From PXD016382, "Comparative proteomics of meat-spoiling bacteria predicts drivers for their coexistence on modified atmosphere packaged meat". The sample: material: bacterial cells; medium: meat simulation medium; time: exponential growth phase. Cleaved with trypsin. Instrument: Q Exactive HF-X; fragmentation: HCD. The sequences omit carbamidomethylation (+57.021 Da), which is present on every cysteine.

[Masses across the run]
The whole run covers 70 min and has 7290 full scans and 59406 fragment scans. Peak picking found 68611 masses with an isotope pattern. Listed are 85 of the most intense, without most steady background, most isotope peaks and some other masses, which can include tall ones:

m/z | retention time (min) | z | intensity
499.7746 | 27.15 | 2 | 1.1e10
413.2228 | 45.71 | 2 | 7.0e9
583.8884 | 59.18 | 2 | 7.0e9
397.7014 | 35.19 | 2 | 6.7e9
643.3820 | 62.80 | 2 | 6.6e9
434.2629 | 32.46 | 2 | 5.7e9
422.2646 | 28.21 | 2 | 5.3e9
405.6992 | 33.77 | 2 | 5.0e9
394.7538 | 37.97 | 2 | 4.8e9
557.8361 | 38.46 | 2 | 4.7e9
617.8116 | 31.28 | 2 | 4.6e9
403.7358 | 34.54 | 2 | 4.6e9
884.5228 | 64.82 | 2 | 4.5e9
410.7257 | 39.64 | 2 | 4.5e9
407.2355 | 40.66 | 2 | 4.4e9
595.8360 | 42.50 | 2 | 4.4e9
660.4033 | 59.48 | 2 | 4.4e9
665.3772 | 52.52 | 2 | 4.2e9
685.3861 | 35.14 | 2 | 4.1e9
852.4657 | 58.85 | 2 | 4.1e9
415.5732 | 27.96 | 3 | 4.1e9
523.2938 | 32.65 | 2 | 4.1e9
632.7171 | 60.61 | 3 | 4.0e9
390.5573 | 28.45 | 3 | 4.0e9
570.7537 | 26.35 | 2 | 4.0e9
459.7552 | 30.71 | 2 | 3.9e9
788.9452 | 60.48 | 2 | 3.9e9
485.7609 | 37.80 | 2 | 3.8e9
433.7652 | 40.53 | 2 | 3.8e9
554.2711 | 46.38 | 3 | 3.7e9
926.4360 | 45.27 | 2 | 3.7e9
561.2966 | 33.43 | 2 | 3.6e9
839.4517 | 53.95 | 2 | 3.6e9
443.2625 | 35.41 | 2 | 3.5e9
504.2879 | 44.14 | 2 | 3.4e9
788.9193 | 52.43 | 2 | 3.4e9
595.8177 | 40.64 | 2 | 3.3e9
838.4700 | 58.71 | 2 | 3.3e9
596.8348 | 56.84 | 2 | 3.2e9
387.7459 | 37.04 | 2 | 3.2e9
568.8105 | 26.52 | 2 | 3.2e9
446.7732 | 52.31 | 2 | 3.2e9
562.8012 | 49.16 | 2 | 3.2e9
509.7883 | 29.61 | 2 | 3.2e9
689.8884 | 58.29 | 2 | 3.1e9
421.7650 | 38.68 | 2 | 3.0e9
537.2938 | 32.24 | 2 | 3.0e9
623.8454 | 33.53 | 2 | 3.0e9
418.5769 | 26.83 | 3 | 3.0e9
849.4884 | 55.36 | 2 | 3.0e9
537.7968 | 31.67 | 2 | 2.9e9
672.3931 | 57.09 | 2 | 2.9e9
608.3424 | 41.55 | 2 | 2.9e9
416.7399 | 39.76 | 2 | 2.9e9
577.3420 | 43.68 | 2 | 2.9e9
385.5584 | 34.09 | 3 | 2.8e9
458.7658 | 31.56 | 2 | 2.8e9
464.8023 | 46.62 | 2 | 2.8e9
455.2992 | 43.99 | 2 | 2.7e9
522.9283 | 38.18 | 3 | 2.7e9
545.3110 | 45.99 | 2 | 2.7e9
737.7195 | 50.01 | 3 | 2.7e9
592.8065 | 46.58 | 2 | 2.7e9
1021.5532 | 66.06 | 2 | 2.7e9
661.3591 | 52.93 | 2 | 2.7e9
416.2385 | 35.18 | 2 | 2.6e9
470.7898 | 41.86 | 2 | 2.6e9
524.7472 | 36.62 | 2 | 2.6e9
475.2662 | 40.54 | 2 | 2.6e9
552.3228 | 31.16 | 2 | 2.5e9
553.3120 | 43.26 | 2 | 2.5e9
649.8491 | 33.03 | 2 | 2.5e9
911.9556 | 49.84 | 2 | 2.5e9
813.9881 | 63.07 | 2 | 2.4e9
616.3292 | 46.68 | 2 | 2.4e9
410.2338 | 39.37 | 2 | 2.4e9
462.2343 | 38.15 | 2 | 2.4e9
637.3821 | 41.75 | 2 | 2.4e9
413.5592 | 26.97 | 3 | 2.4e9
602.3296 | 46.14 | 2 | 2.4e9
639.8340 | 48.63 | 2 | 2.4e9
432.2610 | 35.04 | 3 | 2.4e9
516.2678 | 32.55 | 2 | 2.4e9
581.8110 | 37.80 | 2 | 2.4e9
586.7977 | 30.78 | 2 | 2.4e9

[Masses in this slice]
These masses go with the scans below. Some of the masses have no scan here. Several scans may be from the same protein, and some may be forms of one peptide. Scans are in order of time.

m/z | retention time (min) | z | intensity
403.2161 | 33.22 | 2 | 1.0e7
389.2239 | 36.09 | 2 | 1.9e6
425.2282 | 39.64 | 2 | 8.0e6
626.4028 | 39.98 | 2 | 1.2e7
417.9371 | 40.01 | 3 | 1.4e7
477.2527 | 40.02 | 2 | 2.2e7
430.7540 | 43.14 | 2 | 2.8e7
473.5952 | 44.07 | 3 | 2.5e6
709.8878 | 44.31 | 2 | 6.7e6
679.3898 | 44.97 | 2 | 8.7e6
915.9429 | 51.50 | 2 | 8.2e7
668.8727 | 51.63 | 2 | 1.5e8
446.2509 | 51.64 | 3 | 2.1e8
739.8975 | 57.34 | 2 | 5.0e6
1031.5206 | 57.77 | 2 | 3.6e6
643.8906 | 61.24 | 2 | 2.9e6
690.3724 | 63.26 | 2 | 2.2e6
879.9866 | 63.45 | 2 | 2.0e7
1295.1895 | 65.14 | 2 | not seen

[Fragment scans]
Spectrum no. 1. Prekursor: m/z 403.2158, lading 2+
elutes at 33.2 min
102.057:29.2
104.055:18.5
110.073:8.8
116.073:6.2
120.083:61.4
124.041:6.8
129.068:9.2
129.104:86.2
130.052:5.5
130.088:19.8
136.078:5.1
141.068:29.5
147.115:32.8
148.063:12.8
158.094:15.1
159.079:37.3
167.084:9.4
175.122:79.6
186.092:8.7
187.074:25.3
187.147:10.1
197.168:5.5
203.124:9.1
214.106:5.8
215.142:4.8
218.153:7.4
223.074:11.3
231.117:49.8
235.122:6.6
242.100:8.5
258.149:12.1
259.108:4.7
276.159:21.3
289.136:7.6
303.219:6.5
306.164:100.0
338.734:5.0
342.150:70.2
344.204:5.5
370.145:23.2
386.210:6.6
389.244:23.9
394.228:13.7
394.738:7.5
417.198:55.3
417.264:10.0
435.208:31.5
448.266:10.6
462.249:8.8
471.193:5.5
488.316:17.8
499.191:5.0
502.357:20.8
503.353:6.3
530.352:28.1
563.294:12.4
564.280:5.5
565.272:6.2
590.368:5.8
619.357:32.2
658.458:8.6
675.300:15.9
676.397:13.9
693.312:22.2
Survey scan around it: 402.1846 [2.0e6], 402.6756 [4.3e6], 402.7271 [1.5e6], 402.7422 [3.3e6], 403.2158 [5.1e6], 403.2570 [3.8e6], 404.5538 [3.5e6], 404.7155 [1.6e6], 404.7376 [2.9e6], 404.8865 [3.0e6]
Best match: GEMVLEK
Probability correct: 95%
Protein: RNA helicase (deaD, A0A1D2KMV1)
Peak identities: 129.104: y1-H2O+ | 159.079: a2+ | 147.115: y1+ | 619.357: y5+ | 102.057: Imm-E | 187.074: b2+ | 389.244: y3+ | 276.159: y2+ | 130.088: y1-NH3+ | 104.055: Imm-M | 488.316: y4+ | 258.149: y2-H2O+

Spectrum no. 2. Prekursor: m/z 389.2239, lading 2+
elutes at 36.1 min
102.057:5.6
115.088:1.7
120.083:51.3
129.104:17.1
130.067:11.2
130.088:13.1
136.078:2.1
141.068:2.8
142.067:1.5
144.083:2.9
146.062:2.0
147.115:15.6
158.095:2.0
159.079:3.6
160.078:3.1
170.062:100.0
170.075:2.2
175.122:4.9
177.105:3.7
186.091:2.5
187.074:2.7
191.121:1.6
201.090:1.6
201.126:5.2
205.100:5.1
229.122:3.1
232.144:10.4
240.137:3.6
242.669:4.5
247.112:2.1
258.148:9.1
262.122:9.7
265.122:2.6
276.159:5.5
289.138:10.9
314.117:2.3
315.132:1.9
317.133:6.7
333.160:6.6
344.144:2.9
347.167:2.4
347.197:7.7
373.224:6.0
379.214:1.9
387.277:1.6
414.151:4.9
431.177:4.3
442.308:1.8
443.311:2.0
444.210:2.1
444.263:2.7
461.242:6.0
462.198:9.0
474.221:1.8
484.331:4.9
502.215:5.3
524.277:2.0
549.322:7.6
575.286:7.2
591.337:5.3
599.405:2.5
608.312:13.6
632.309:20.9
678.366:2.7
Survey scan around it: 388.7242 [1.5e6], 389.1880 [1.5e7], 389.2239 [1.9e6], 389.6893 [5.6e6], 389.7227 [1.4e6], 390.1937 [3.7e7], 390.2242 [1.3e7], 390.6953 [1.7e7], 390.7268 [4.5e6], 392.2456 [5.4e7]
Best match: VEAVFGR
Probability correct: 99%
Protein: RNA helicase (deaD, A0A1D2KMV1)
Peak identities: 120.083: Imm-F | 232.144: y2+ | 549.322: y5+ | 102.057: Imm-E | 201.126: a2+ | 175.122: y1+ | 229.122: b2+ | 678.366: y6+ | 158.095: y1-NH3+ | 379.214: y3+

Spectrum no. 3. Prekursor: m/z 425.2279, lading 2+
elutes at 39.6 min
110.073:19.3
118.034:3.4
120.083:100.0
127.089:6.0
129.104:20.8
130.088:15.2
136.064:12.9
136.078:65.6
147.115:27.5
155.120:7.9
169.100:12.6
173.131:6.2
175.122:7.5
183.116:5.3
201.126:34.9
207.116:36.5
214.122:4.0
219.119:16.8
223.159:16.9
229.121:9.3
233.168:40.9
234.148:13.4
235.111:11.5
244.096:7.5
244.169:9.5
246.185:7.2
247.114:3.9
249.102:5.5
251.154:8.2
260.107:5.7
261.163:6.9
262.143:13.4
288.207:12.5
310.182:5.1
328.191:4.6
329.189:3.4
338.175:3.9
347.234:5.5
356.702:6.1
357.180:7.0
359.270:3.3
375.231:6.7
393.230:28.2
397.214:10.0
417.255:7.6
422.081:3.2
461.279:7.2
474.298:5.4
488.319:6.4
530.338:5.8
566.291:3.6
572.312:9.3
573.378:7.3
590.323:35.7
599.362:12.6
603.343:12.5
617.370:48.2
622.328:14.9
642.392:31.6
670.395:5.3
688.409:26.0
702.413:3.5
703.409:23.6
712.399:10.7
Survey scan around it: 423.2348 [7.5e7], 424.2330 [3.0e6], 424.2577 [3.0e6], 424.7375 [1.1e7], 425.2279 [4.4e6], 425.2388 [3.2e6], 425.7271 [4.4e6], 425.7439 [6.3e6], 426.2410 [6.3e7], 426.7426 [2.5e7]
Best match: M[+15.9949]VDLLDK
Probability correct: 90%
Protein: Adenylosuccinate synthetase (purA, A0A1D2LGJ9)
Peak identities: 393.230: precursor-CH4SO++ | 147.115: y1+ | 129.104: y1-H2O+ | 219.119: a2+ | 130.088: y1-NH3+ | 262.143: y2+ | 603.343: y5+ | 375.231: y3+ | 488.319: y4+ | 183.116: b2-CH4SO+ | 247.114: b2+ | 702.413: y6+
Likely also present: FLENLSK [z=2] - 234.148: y2+ | 261.163: b2+ | 347.234: y3+ | 461.279: y4+ | 590.323: y5+ | 703.409: y6+

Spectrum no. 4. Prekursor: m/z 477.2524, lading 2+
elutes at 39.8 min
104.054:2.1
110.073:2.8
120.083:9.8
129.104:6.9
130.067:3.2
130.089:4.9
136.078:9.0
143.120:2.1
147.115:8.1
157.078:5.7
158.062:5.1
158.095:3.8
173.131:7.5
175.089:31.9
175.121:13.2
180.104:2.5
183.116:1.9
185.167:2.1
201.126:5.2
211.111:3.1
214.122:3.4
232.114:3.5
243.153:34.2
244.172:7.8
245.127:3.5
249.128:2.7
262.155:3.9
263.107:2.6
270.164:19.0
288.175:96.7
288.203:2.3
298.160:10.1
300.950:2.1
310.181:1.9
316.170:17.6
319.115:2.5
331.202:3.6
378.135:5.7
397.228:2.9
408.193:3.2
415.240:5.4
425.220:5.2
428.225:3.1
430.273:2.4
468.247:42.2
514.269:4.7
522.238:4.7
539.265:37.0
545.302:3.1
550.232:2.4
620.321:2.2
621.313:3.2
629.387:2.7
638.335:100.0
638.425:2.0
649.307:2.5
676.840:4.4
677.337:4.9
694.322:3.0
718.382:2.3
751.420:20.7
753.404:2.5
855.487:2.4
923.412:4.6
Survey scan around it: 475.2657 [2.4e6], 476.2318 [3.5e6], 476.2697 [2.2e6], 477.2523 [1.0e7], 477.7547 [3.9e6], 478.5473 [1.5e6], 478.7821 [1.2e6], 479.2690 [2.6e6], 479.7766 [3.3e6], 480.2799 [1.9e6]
Best match: unassigned

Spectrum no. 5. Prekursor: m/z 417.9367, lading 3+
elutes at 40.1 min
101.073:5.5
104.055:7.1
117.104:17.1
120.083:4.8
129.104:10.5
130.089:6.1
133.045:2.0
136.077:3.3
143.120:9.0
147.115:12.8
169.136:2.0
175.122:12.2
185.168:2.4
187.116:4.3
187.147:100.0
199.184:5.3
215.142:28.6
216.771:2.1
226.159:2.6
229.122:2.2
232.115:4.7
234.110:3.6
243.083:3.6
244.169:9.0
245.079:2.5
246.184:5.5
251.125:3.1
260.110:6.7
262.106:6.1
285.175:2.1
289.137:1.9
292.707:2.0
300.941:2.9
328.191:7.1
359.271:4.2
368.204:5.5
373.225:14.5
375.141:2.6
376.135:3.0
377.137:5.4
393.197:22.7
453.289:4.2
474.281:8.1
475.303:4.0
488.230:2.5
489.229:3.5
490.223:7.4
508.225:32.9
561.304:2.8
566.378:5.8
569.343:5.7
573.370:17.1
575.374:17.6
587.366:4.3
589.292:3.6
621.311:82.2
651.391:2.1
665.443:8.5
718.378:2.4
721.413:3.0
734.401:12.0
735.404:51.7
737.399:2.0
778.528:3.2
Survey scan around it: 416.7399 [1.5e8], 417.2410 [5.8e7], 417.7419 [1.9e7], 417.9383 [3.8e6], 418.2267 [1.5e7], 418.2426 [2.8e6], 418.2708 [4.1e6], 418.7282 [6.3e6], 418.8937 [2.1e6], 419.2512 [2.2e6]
Best match: KPQVLVLTPTR
Probability correct: 90%
Protein: RNA helicase (deaD, A0A1D2KMV1)
Peak identities: 373.225: y3+ | 175.122: y1+ | 665.443: b6+ | 566.378: b5+ | 569.343: y5-H2O+ | 101.073: Imm-Q | 187.116: y3++ | 453.289: b4+ | 778.528: b7+ | 226.159: b2+ | 285.175: y5-H2O++

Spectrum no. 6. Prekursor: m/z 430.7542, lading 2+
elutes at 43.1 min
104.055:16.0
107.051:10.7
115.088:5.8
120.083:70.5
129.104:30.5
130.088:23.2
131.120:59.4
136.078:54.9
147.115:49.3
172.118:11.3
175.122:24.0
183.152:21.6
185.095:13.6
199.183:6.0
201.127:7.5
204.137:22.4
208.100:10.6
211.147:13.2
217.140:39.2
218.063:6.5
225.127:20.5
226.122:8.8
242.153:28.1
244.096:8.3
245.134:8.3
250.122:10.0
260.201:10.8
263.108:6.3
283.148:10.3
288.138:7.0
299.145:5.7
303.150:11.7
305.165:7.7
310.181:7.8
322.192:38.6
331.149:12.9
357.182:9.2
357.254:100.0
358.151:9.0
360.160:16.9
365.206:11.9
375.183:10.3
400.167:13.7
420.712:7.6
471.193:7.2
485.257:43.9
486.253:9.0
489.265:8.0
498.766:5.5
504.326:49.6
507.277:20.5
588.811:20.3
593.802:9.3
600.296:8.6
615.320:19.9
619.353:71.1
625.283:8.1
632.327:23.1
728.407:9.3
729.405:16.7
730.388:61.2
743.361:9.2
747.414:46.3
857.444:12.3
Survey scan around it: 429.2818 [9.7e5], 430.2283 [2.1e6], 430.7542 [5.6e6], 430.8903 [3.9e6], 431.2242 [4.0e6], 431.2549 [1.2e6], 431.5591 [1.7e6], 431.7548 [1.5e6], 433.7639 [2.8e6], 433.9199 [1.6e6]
Best match: LQDFPIK
Probability correct: 99%
Protein: RNA helicase (deaD, A0A1D2KMV1)
Peak identities: 357.254: y3+ | 619.353: y5+ | 120.083: Imm-F | 730.388: y6-NH3+ | 504.326: y4+ | 147.115: y1+ | 747.414: y6+ | 129.104: y1-H2O+ | 242.153: b2+ | 130.088: y1-NH3+ | 183.152: internal PI-CO | 225.127: b2-NH3+ | 360.160: internal DFP | 729.405: y6-H2O+ | 211.147: internal PI | 365.206: y6-H2O++ | 260.201: y2+ | 357.182: b3+ | 245.134: internal FP | 244.096: internal QD | 310.181: y5++ | 263.108: internal DF

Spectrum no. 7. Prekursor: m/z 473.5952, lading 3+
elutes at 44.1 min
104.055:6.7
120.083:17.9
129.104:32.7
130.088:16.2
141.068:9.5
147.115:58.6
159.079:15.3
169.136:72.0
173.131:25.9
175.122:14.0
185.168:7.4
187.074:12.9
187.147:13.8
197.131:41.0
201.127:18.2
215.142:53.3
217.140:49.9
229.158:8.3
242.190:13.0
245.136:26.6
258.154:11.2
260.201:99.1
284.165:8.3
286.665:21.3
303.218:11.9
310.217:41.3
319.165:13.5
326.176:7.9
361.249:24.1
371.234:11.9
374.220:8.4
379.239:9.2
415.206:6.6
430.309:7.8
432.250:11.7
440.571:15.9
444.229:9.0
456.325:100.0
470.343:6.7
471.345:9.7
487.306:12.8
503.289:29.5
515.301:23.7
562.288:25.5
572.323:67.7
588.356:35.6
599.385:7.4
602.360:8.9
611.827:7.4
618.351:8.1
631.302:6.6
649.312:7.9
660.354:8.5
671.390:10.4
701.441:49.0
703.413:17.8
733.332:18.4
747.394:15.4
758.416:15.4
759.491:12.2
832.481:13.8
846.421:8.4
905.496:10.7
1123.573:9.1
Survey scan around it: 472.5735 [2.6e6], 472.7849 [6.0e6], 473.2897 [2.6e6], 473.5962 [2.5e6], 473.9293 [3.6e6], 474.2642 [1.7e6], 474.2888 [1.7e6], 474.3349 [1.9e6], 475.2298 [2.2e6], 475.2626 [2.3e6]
Best match: VPVSMFSVGPDRK
Probability correct: 99%
Protein: Adenylosuccinate synthetase (purA, A0A1D2LGJ9)
Peak identities: 169.136: a2+ | 572.323: y5+ | 147.115: y1+ | 197.131: b2+ | 129.104: y1-H2O+ | 562.288: y10++ | 515.301: y4+ | 286.665: y5++ | 120.083: Imm-F | 130.088: y1-NH3+ | 440.571: y12+++ | 303.218: y2+ | 258.154: y4++ | 905.496: y8+ | 671.390: y6+ | 1123.573: y10+ | 660.354: y12++ | 284.165: internal PVS | 649.312: internal PVSMFS | 611.827: y11++ | 104.055: Imm-M | 415.206: internal PVSM
Likely also present: IMITIAQR [z=2] - 175.122: y1+ | 245.136: b2+ | 374.220: y3+ | 487.306: y4+ | 588.356: y5+ | 701.441: y6+ | 832.481: y7+

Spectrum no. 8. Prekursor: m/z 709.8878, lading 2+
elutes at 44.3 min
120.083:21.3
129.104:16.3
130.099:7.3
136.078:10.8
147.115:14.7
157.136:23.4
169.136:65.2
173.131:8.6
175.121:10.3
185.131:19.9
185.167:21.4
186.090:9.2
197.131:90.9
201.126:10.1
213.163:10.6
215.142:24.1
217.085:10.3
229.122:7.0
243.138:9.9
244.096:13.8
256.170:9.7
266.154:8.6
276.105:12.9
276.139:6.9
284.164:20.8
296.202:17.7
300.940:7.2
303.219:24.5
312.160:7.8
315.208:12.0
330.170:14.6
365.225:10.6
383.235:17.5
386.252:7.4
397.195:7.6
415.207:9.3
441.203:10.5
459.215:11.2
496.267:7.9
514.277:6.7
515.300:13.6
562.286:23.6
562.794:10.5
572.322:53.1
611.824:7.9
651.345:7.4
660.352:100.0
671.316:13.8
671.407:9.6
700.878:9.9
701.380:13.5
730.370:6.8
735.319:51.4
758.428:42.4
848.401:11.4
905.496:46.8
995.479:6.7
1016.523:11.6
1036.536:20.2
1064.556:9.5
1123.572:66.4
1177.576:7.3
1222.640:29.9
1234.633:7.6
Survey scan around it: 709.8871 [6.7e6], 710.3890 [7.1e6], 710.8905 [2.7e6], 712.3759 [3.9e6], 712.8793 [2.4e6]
Same neutral mass as scan 7, in a different charge state and at about the same time. Recurring here: scan 7's y2+, y4+, y5+, y8+, y10+, y10++, y11++ and y12++.
Best match: VPVSMFSVGPDRK
Probability correct: 99%
Protein: Adenylosuccinate synthetase (purA, A0A1D2LGJ9)
Peak identities: 660.352: y12++ | 197.131: b2+ | 1123.572: y10+ | 169.136: a2+ | 572.322: y5+ | 905.496: y8+ | 758.428: y7+ | 1222.640: y11+ | 303.219: y2+ | 562.286: y10++ | 120.083: Imm-F | 284.164: internal PVS | 1036.536: y9+ | 296.202: b3+ | 383.235: b4+ | 129.104: y1-H2O+ | 147.115: y1+ | 515.300: y4+ | 701.380: precursor-NH3++ | 365.225: b4-H2O+ | 700.878: precursor-H2O++ | 415.207: internal PVSM | 266.154: internal PVS-H2O | 496.267: b5-H2O+ | 611.824: y11++ | 651.345: y12-H2O++ | 730.370: b7-H2O+ | 514.277: b5+

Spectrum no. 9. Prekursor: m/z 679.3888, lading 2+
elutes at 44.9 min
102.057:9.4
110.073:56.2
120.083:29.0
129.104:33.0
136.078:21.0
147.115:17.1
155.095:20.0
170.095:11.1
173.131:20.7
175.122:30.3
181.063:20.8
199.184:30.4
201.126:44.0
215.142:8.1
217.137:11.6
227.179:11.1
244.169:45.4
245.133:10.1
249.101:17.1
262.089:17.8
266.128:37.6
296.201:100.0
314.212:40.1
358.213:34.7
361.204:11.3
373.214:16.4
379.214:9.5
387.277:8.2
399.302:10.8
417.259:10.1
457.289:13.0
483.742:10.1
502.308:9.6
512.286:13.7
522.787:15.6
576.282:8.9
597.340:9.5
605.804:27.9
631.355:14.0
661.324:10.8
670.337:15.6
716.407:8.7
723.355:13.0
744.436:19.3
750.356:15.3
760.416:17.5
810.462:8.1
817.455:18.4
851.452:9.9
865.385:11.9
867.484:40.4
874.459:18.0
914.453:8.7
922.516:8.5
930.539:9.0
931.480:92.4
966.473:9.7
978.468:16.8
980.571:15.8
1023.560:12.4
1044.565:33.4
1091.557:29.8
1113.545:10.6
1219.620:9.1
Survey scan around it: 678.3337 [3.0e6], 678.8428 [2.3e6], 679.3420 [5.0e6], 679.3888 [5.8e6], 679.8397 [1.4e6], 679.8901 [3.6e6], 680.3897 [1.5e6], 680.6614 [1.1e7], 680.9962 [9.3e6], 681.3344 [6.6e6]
Best match: LSIIGNGM[+15.9949]VVNPK
Probability correct: 99%
Protein: Adenylosuccinate synthetase (purA, A0A1D2LGJ9)
Peak identities: 296.201: b3-H2O+ | 931.480: y9+ | 244.169: y2+ | 201.126: b2+ | 867.484: y9-CH4SO+ | 314.212: b3+ | 358.213: y3+ | 1044.565: y10+ | 129.104: y1-H2O+ | 173.131: a2+ | 874.459: y8+ | 760.416: y7+ | 147.115: y1+ | 980.571: y10-CH4SO+ | 522.787: y10++ | 457.289: y4+ | 914.453: y9-NH3+ | 810.462: y8-CH4SO+
Likely also present: FPFDKFESANR [z=2] - 175.122: y1+ | 245.133: b2+ | 576.282: y5+ | 723.355: y6+ | 851.452: y7+ | 966.473: y8+ | 1113.545: y9+

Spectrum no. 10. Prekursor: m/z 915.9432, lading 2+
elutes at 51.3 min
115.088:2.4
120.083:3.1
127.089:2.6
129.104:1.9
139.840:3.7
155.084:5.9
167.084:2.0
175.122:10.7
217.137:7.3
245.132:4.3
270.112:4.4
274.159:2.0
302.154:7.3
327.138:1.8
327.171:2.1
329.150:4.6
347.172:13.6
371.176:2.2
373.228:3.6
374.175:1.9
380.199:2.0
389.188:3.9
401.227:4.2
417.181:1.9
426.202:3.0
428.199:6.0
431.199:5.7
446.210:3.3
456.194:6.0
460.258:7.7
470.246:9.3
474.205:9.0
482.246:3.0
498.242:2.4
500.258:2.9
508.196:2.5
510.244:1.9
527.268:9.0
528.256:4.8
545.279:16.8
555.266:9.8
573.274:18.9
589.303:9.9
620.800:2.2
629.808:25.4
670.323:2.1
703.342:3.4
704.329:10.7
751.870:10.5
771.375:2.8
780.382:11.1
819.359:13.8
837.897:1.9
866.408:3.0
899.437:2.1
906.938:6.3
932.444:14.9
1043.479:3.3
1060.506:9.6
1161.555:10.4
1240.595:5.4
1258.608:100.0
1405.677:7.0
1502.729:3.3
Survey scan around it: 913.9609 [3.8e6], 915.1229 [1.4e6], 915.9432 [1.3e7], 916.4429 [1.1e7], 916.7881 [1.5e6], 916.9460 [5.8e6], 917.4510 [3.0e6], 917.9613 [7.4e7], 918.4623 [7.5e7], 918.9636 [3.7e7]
Best match: VGDGPFPTQLDDEIGDR
Probability correct: 99%
Protein: Adenylosuccinate synthetase (purA, A0A1D2LGJ9)
Peak identities: 1258.608: y11+ | 629.808: y11++ | 573.274: b6+ | 545.279: a6+ | 932.444: y8+ | 819.359: y7+ | 347.172: y3+ | 780.382: y14++ | 175.122: y1+ | 704.329: y6+ | 751.870: y13++ | 1161.555: y10+ | 589.303: y5+ | 555.266: b6-H2O+ | 1060.506: y9+ | 460.258: y4+ | 217.137: internal PF-CO | 302.154: internal GPF | 1405.677: y12+ | 906.938: precursor-H2O++ | 155.084: internal GP | 1240.595: y11-H2O+ | 329.150: b4+ | 270.112: internal DGP | 245.132: internal PF | 703.342: y12++ | 1502.729: y13+ | 1043.479: y9-NH3+ | 120.083: Imm-F | 866.408: y16++ | 426.202: b5+ | 771.375: b8+ | 127.089: internal GP-CO | 620.800: y11-H2O++ | 327.171: internal PTQ | 670.323: b7+ | 899.437: b9+ | 417.181: internal DGPF | 129.104: a2+ | 837.897: y15++

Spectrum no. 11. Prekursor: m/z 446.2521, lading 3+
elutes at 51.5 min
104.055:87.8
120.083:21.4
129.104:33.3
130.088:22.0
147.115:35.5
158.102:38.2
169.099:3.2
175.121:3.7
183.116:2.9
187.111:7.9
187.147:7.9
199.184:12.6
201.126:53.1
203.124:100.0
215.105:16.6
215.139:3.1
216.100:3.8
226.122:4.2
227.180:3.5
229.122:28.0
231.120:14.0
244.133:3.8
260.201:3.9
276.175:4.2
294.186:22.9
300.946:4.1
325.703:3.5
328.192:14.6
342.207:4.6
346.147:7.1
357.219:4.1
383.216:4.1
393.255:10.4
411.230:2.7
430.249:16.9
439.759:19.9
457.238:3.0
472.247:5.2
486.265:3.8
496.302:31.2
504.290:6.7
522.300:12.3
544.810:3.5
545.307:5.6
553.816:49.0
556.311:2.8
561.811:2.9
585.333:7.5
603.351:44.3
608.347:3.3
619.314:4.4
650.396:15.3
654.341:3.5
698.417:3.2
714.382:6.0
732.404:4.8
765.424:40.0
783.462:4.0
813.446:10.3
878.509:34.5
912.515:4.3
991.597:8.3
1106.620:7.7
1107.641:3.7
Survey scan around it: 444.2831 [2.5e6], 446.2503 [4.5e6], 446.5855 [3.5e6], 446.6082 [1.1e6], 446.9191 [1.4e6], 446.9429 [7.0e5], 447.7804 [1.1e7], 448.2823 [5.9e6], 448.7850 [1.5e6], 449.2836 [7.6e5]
Best match: MVDLLDKEVFK
Probability correct: 99%
Protein: Adenylosuccinate synthetase (purA, A0A1D2LGJ9)
Peak identities: 203.124: a2+ | 104.055: Imm-M | 201.126: internal DL-CO | 553.816: y9++ | 603.351: y10++ | 765.424: y6+ | 147.115: y1+ | 878.509: y7+ | 129.104: y1-H2O+ | 496.302: y8++ | 229.122: internal DL | 294.186: y2+ | 130.088: y1-NH3+ | 120.083: Imm-F | 439.759: y7++ | 215.105: internal VD | 650.396: y5+ | 328.192: internal VDL | 231.120: b2+ | 199.184: internal LL-CO | 522.300: y4+ | 393.255: y3+ | 991.597: y8+ | 187.111: internal VD-CO | 1106.620: y9+ | 346.147: b3+ | 504.290: y4-H2O+ | 545.307: y9-NH3++ | 472.247: internal DKEV | 342.207: internal DLL | 276.175: y2-H2O+ | 357.219: internal LDK | 383.216: y6++ | 486.265: internal LDKE | 244.133: internal DK | 544.810: y9-H2O++ | 325.703: y5++ | 227.180: internal LL | 457.238: internal DLLD

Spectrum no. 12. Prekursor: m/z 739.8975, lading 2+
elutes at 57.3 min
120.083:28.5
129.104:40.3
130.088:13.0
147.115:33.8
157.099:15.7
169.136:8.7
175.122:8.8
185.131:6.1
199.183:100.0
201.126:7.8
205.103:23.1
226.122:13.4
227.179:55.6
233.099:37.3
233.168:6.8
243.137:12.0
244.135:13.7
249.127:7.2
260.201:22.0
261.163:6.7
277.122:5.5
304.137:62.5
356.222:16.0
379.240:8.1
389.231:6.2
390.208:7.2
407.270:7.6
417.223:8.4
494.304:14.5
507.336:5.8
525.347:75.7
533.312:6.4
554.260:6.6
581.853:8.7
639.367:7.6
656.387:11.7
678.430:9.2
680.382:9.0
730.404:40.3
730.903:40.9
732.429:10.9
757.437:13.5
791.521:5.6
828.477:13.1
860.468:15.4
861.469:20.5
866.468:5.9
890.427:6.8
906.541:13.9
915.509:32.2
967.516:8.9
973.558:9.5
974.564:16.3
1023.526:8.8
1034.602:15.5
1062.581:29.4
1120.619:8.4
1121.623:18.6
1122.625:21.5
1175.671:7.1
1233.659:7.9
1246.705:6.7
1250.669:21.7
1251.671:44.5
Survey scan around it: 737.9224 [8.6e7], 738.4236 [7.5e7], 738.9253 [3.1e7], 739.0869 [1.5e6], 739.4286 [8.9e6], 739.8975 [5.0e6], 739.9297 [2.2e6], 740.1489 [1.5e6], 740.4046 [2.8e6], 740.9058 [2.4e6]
Best match: TMALFSATMPPAIK
Probability correct: 90%
Protein: RNA helicase (deaD, A0A1D2KMV1)
Peak identities: 525.347: y5+ | 304.137: b3+ | 730.903: precursor-H2O++ | 129.104: y1-H2O+ | 233.099: b2+ | 147.115: y1+ | 915.509: y9+ | 1062.581: y10+ | 120.083: Imm-F | 205.103: a2+ | 260.201: y2+ | 757.437: y7+ | 828.477: y8+ | 130.088: y1-NH3+ | 656.387: y6+ | 417.223: b4+ | 379.240: internal PPAI | 639.367: y6-NH3+ | 1175.671: y11+ | 1246.705: y12+

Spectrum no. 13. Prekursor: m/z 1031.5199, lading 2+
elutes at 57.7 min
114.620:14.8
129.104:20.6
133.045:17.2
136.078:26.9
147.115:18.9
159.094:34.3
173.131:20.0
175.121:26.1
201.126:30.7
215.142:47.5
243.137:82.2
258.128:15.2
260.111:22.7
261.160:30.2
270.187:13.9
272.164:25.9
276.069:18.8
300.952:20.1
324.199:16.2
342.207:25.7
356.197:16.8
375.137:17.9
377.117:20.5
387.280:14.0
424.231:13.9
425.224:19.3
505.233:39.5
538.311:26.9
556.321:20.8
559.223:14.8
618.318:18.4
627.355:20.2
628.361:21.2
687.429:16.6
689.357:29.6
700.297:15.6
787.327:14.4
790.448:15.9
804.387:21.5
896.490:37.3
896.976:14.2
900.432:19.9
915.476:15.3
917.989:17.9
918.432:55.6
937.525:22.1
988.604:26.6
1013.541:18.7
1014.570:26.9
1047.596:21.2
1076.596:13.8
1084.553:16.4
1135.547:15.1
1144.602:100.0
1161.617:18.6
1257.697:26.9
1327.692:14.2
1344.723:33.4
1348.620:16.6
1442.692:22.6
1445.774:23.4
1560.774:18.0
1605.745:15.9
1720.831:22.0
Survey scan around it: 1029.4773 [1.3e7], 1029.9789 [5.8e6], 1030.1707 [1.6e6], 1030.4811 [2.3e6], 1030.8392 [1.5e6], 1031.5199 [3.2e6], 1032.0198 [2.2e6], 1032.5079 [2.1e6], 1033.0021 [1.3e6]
Best match: ELVCDTSIILNDALDENK
Probability correct: 99%
Protein: Adenylosuccinate synthetase (purA, A0A1D2LGJ9)
Peak identities: 1144.602: b10+ | 243.137: b2+ | 918.432: b8+ | 215.142: a2+ | 505.233: y4+ | 1344.723: y12+ | 261.160: y2+ | 689.357: y6+ | 1257.697: y11+ | 342.207: b3+ | 1445.774: y13+ | 1720.831: y15+ | 804.387: y7+ | 129.104: y1-H2O+ | 377.117: internal CDT | 900.432: b8-H2O+ | 147.115: y1+ | 618.318: y5+ | 375.137: internal VCD | 133.045: Imm-C(cam) | 324.199: b3-H2O+ | 1327.692: y12-NH3+

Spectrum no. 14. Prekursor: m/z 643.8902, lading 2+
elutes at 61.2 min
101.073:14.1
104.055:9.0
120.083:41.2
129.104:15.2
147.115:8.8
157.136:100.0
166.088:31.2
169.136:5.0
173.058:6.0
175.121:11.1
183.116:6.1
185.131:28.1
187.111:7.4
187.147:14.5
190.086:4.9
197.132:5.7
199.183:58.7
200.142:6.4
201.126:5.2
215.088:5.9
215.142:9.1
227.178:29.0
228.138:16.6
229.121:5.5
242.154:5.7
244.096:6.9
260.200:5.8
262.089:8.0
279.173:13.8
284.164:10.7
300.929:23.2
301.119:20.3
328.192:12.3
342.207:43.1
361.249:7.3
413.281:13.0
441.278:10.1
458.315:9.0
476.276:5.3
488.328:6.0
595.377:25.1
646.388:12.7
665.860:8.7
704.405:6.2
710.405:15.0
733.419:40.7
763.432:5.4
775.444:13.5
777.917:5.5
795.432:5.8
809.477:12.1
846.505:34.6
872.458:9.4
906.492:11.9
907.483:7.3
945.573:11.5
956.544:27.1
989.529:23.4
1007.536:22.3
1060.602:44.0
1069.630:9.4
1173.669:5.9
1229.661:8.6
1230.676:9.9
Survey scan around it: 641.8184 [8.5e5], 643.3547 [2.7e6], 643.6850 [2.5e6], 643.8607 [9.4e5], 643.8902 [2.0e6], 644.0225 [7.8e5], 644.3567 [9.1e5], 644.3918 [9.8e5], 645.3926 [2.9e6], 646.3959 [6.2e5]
Best match: LLDVLSGLDTLK
Probability correct: 99%
Protein: Adenylosuccinate synthetase (purA, A0A1D2LGJ9)
Peak identities: 199.183: a2+ | 1060.602: y10+ | 342.207: b3+ | 733.419: y7+ | 846.505: y8+ | 227.178: b2+ | 129.104: y1-H2O+ | 413.281: a4+ | 646.388: y6+ | 328.192: internal LDV | 945.573: y9+ | 441.278: b4+ | 147.115: y1+ | 361.249: y3+ | 260.200: y2+ | 476.276: y4+

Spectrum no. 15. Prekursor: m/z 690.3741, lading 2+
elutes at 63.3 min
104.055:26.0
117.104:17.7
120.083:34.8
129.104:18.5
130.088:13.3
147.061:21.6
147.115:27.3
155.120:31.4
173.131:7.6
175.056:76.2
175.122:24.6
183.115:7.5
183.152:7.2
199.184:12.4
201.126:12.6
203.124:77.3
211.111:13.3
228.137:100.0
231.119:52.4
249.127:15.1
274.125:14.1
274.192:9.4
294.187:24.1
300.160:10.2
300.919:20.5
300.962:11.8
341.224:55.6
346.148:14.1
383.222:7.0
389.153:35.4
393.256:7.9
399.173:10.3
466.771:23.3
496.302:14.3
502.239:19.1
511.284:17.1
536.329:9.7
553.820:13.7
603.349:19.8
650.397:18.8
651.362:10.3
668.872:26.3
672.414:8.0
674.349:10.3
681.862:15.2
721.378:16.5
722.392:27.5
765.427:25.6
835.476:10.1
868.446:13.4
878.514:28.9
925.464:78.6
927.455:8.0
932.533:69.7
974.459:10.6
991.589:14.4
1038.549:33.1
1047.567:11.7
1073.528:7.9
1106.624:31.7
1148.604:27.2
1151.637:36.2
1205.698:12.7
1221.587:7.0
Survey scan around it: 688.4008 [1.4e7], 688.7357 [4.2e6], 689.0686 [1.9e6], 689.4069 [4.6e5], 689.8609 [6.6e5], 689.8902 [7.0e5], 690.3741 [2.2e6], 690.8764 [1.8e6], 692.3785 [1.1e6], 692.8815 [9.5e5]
Relative to scan 11, the neutral mass is about 43.00 Da heavier. Recurring here: scan 11's y6+, y6++, y7+, y8+, y8++, y9+, y9++ and y10++. Shifted by that mass: scan 11's b2+ to 274.125, b3+ to 389.153.
Best match: [+43.0058]-MVDLLDKEVFK
Probability correct: 90%
Protein: Adenylosuccinate synthetase (purA, A0A1D2LGJ9)
Peak identities: 175.056: b1+ | 389.153: b3+ | 120.083: Imm-F | 1106.624: y9+ | 878.514: y7+ | 147.115: y1+ | 104.055: Imm-M | 765.427: y6+ | 294.187: y2+ | 147.061: a1+ | 603.349: y10++ | 502.239: b4+ | 650.397: y5+ | 129.104: y1-H2O+ | 681.862: precursor-NH3++ | 991.589: y8+ | 496.302: y8++ | 274.125: b2+ | 553.820: y9++ | 130.088: y1-NH3+ | 1205.698: y10+ | 393.256: y3+ | 383.222: y6++

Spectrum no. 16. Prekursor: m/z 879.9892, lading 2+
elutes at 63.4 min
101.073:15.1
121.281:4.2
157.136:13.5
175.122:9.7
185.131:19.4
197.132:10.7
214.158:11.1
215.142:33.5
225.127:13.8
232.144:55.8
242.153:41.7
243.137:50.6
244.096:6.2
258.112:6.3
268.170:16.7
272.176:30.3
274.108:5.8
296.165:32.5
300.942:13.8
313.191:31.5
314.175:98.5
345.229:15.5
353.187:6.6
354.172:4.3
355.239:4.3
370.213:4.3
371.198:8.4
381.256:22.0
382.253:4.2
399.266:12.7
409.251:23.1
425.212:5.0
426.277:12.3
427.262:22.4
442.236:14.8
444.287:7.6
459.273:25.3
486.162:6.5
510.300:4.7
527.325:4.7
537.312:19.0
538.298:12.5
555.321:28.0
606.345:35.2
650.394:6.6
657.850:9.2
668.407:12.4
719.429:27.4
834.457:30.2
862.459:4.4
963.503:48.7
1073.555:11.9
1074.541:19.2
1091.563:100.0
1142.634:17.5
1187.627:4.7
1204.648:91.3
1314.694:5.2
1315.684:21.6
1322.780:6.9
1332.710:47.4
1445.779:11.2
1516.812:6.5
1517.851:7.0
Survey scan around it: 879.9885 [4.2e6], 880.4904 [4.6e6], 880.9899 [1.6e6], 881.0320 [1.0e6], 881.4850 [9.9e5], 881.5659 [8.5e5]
Best match: ELALQIQEDIFNIGR
Probability correct: 99%
Protein: RNA helicase (deaD, A0A1D2KMV1)
Peak identities: 1091.563: y9+ | 314.175: b3+ | 1204.648: y10+ | 232.144: y2+ | 243.137: b2+ | 963.503: y8+ | 1332.710: y11+ | 242.153: internal LQ | 606.345: y5+ | 215.142: a2+ | 296.165: b3-H2O+ | 313.191: internal ALQ | 834.457: y7+ | 555.321: b5+ | 719.429: y6+ | 459.273: y4+ | 409.251: b4-H2O+ | 427.262: b4+ | 1315.684: y11-NH3+ | 185.131: internal LA | 1074.541: y9-NH3+ | 537.312: b5-H2O+ | 345.229: y3+ | 101.073: Imm-Q | 225.127: b2-H2O+ | 157.136: internal LA-CO | 399.266: a4+ | 538.298: b5-NH3+ | 668.407: b6+ | 426.277: internal LALQ | 1073.555: y9-H2O+ | 214.158: internal LQ-CO | 175.122: y1+ | 657.850: y11-H2O++ | 371.198: internal IQE | 650.394: b6-H2O+ | 353.187: internal IQE-H2O | 258.112: internal QE | 1314.694: y11-H2O+ | 527.325: a5+ | 1187.627: y10-NH3+ | 355.239: internal LQI | 370.213: internal QIQ

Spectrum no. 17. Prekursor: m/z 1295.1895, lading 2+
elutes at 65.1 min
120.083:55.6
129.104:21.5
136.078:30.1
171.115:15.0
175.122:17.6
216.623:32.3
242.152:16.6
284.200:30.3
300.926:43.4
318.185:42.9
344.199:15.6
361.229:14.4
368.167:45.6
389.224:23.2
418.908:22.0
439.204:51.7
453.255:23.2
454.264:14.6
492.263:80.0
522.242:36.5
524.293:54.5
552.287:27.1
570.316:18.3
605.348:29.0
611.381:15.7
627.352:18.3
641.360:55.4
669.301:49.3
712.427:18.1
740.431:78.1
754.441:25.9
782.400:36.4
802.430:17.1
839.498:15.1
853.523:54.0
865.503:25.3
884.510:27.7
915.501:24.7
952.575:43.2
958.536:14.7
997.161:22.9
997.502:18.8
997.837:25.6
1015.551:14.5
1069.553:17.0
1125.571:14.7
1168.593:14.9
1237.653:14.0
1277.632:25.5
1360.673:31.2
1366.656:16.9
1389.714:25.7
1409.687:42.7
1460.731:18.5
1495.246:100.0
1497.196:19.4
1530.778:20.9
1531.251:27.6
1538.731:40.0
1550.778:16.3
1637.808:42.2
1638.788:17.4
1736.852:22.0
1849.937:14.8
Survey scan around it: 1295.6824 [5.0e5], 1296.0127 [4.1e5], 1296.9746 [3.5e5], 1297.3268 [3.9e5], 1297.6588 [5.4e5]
Best match: VALLEDVIVVENPESSIIFCNTK
Probability correct: 90%
Protein: RNA helicase (deaD, A0A1D2KMV1)
Peak identities: 740.431: b7+ | 120.083: Imm-F | 641.360: b6+ | 853.523: b8+ | 669.301: y5+ | 952.575: b9+ | 1409.687: y12+ | 1637.808: y14+ | 1538.731: y13+ | 522.242: y4+ | 782.400: y6+ | 284.200: b3+ | 1277.632: y11-H2O+ | 1736.852: y15+ | 129.104: y1-H2O+ | 1069.553: y9+ | 344.199: y3-H2O+ | 171.115: b2+ | 1849.937: y16+

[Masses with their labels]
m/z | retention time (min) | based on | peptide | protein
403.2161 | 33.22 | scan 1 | GEMVLEK | deaD
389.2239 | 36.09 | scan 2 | VEAVFGR | deaD
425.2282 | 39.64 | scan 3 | M[+15.9949]VDLLDK | purA
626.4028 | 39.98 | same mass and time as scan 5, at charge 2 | KPQVLVLTPTR | deaD
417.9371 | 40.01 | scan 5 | KPQVLVLTPTR | deaD
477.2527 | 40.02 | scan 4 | unknown | -
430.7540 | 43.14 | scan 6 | LQDFPIK | deaD
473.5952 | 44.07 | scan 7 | VPVSMFSVGPDRK | purA
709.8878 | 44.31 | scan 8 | VPVSMFSVGPDRK | purA
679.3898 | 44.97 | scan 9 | LSIIGNGM[+15.9949]VVNPK | purA
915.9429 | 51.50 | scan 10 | VGDGPFPTQLDDEIGDR | purA
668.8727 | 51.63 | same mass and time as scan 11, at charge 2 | MVDLLDKEVFK | purA
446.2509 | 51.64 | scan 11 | MVDLLDKEVFK | purA
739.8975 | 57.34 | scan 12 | TMALFSATMPPAIK | deaD
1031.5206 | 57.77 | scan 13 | ELVCDTSIILNDALDENK | purA
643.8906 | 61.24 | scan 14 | LLDVLSGLDTLK | purA
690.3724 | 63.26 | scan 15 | [+43.0058]-MVDLLDKEVFK | purA
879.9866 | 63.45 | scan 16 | ELALQIQEDIFNIGR | deaD
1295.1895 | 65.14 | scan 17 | VALLEDVIVVENPESSIIFCNTK | deaD

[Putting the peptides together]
- Scans 1, 2, 5, 6, 12, 16 and 17: 7 peptides of RNA helicase (deaD, A0A1D2KMV1). These scans cover residues 72-97, 103-109, 179-192, 230-252 and 457-470 of its 495 residues.
- Scans 3, 7, 8, 9, 10, 11, 13, 14 and 15: 7 peptides of Adenylosuccinate synthetase (purA, A0A1D2LGJ9). These scans cover residues 65-77, 147-157, 198-215, 272-288, 330-341 and 406-418 of its 429 residues.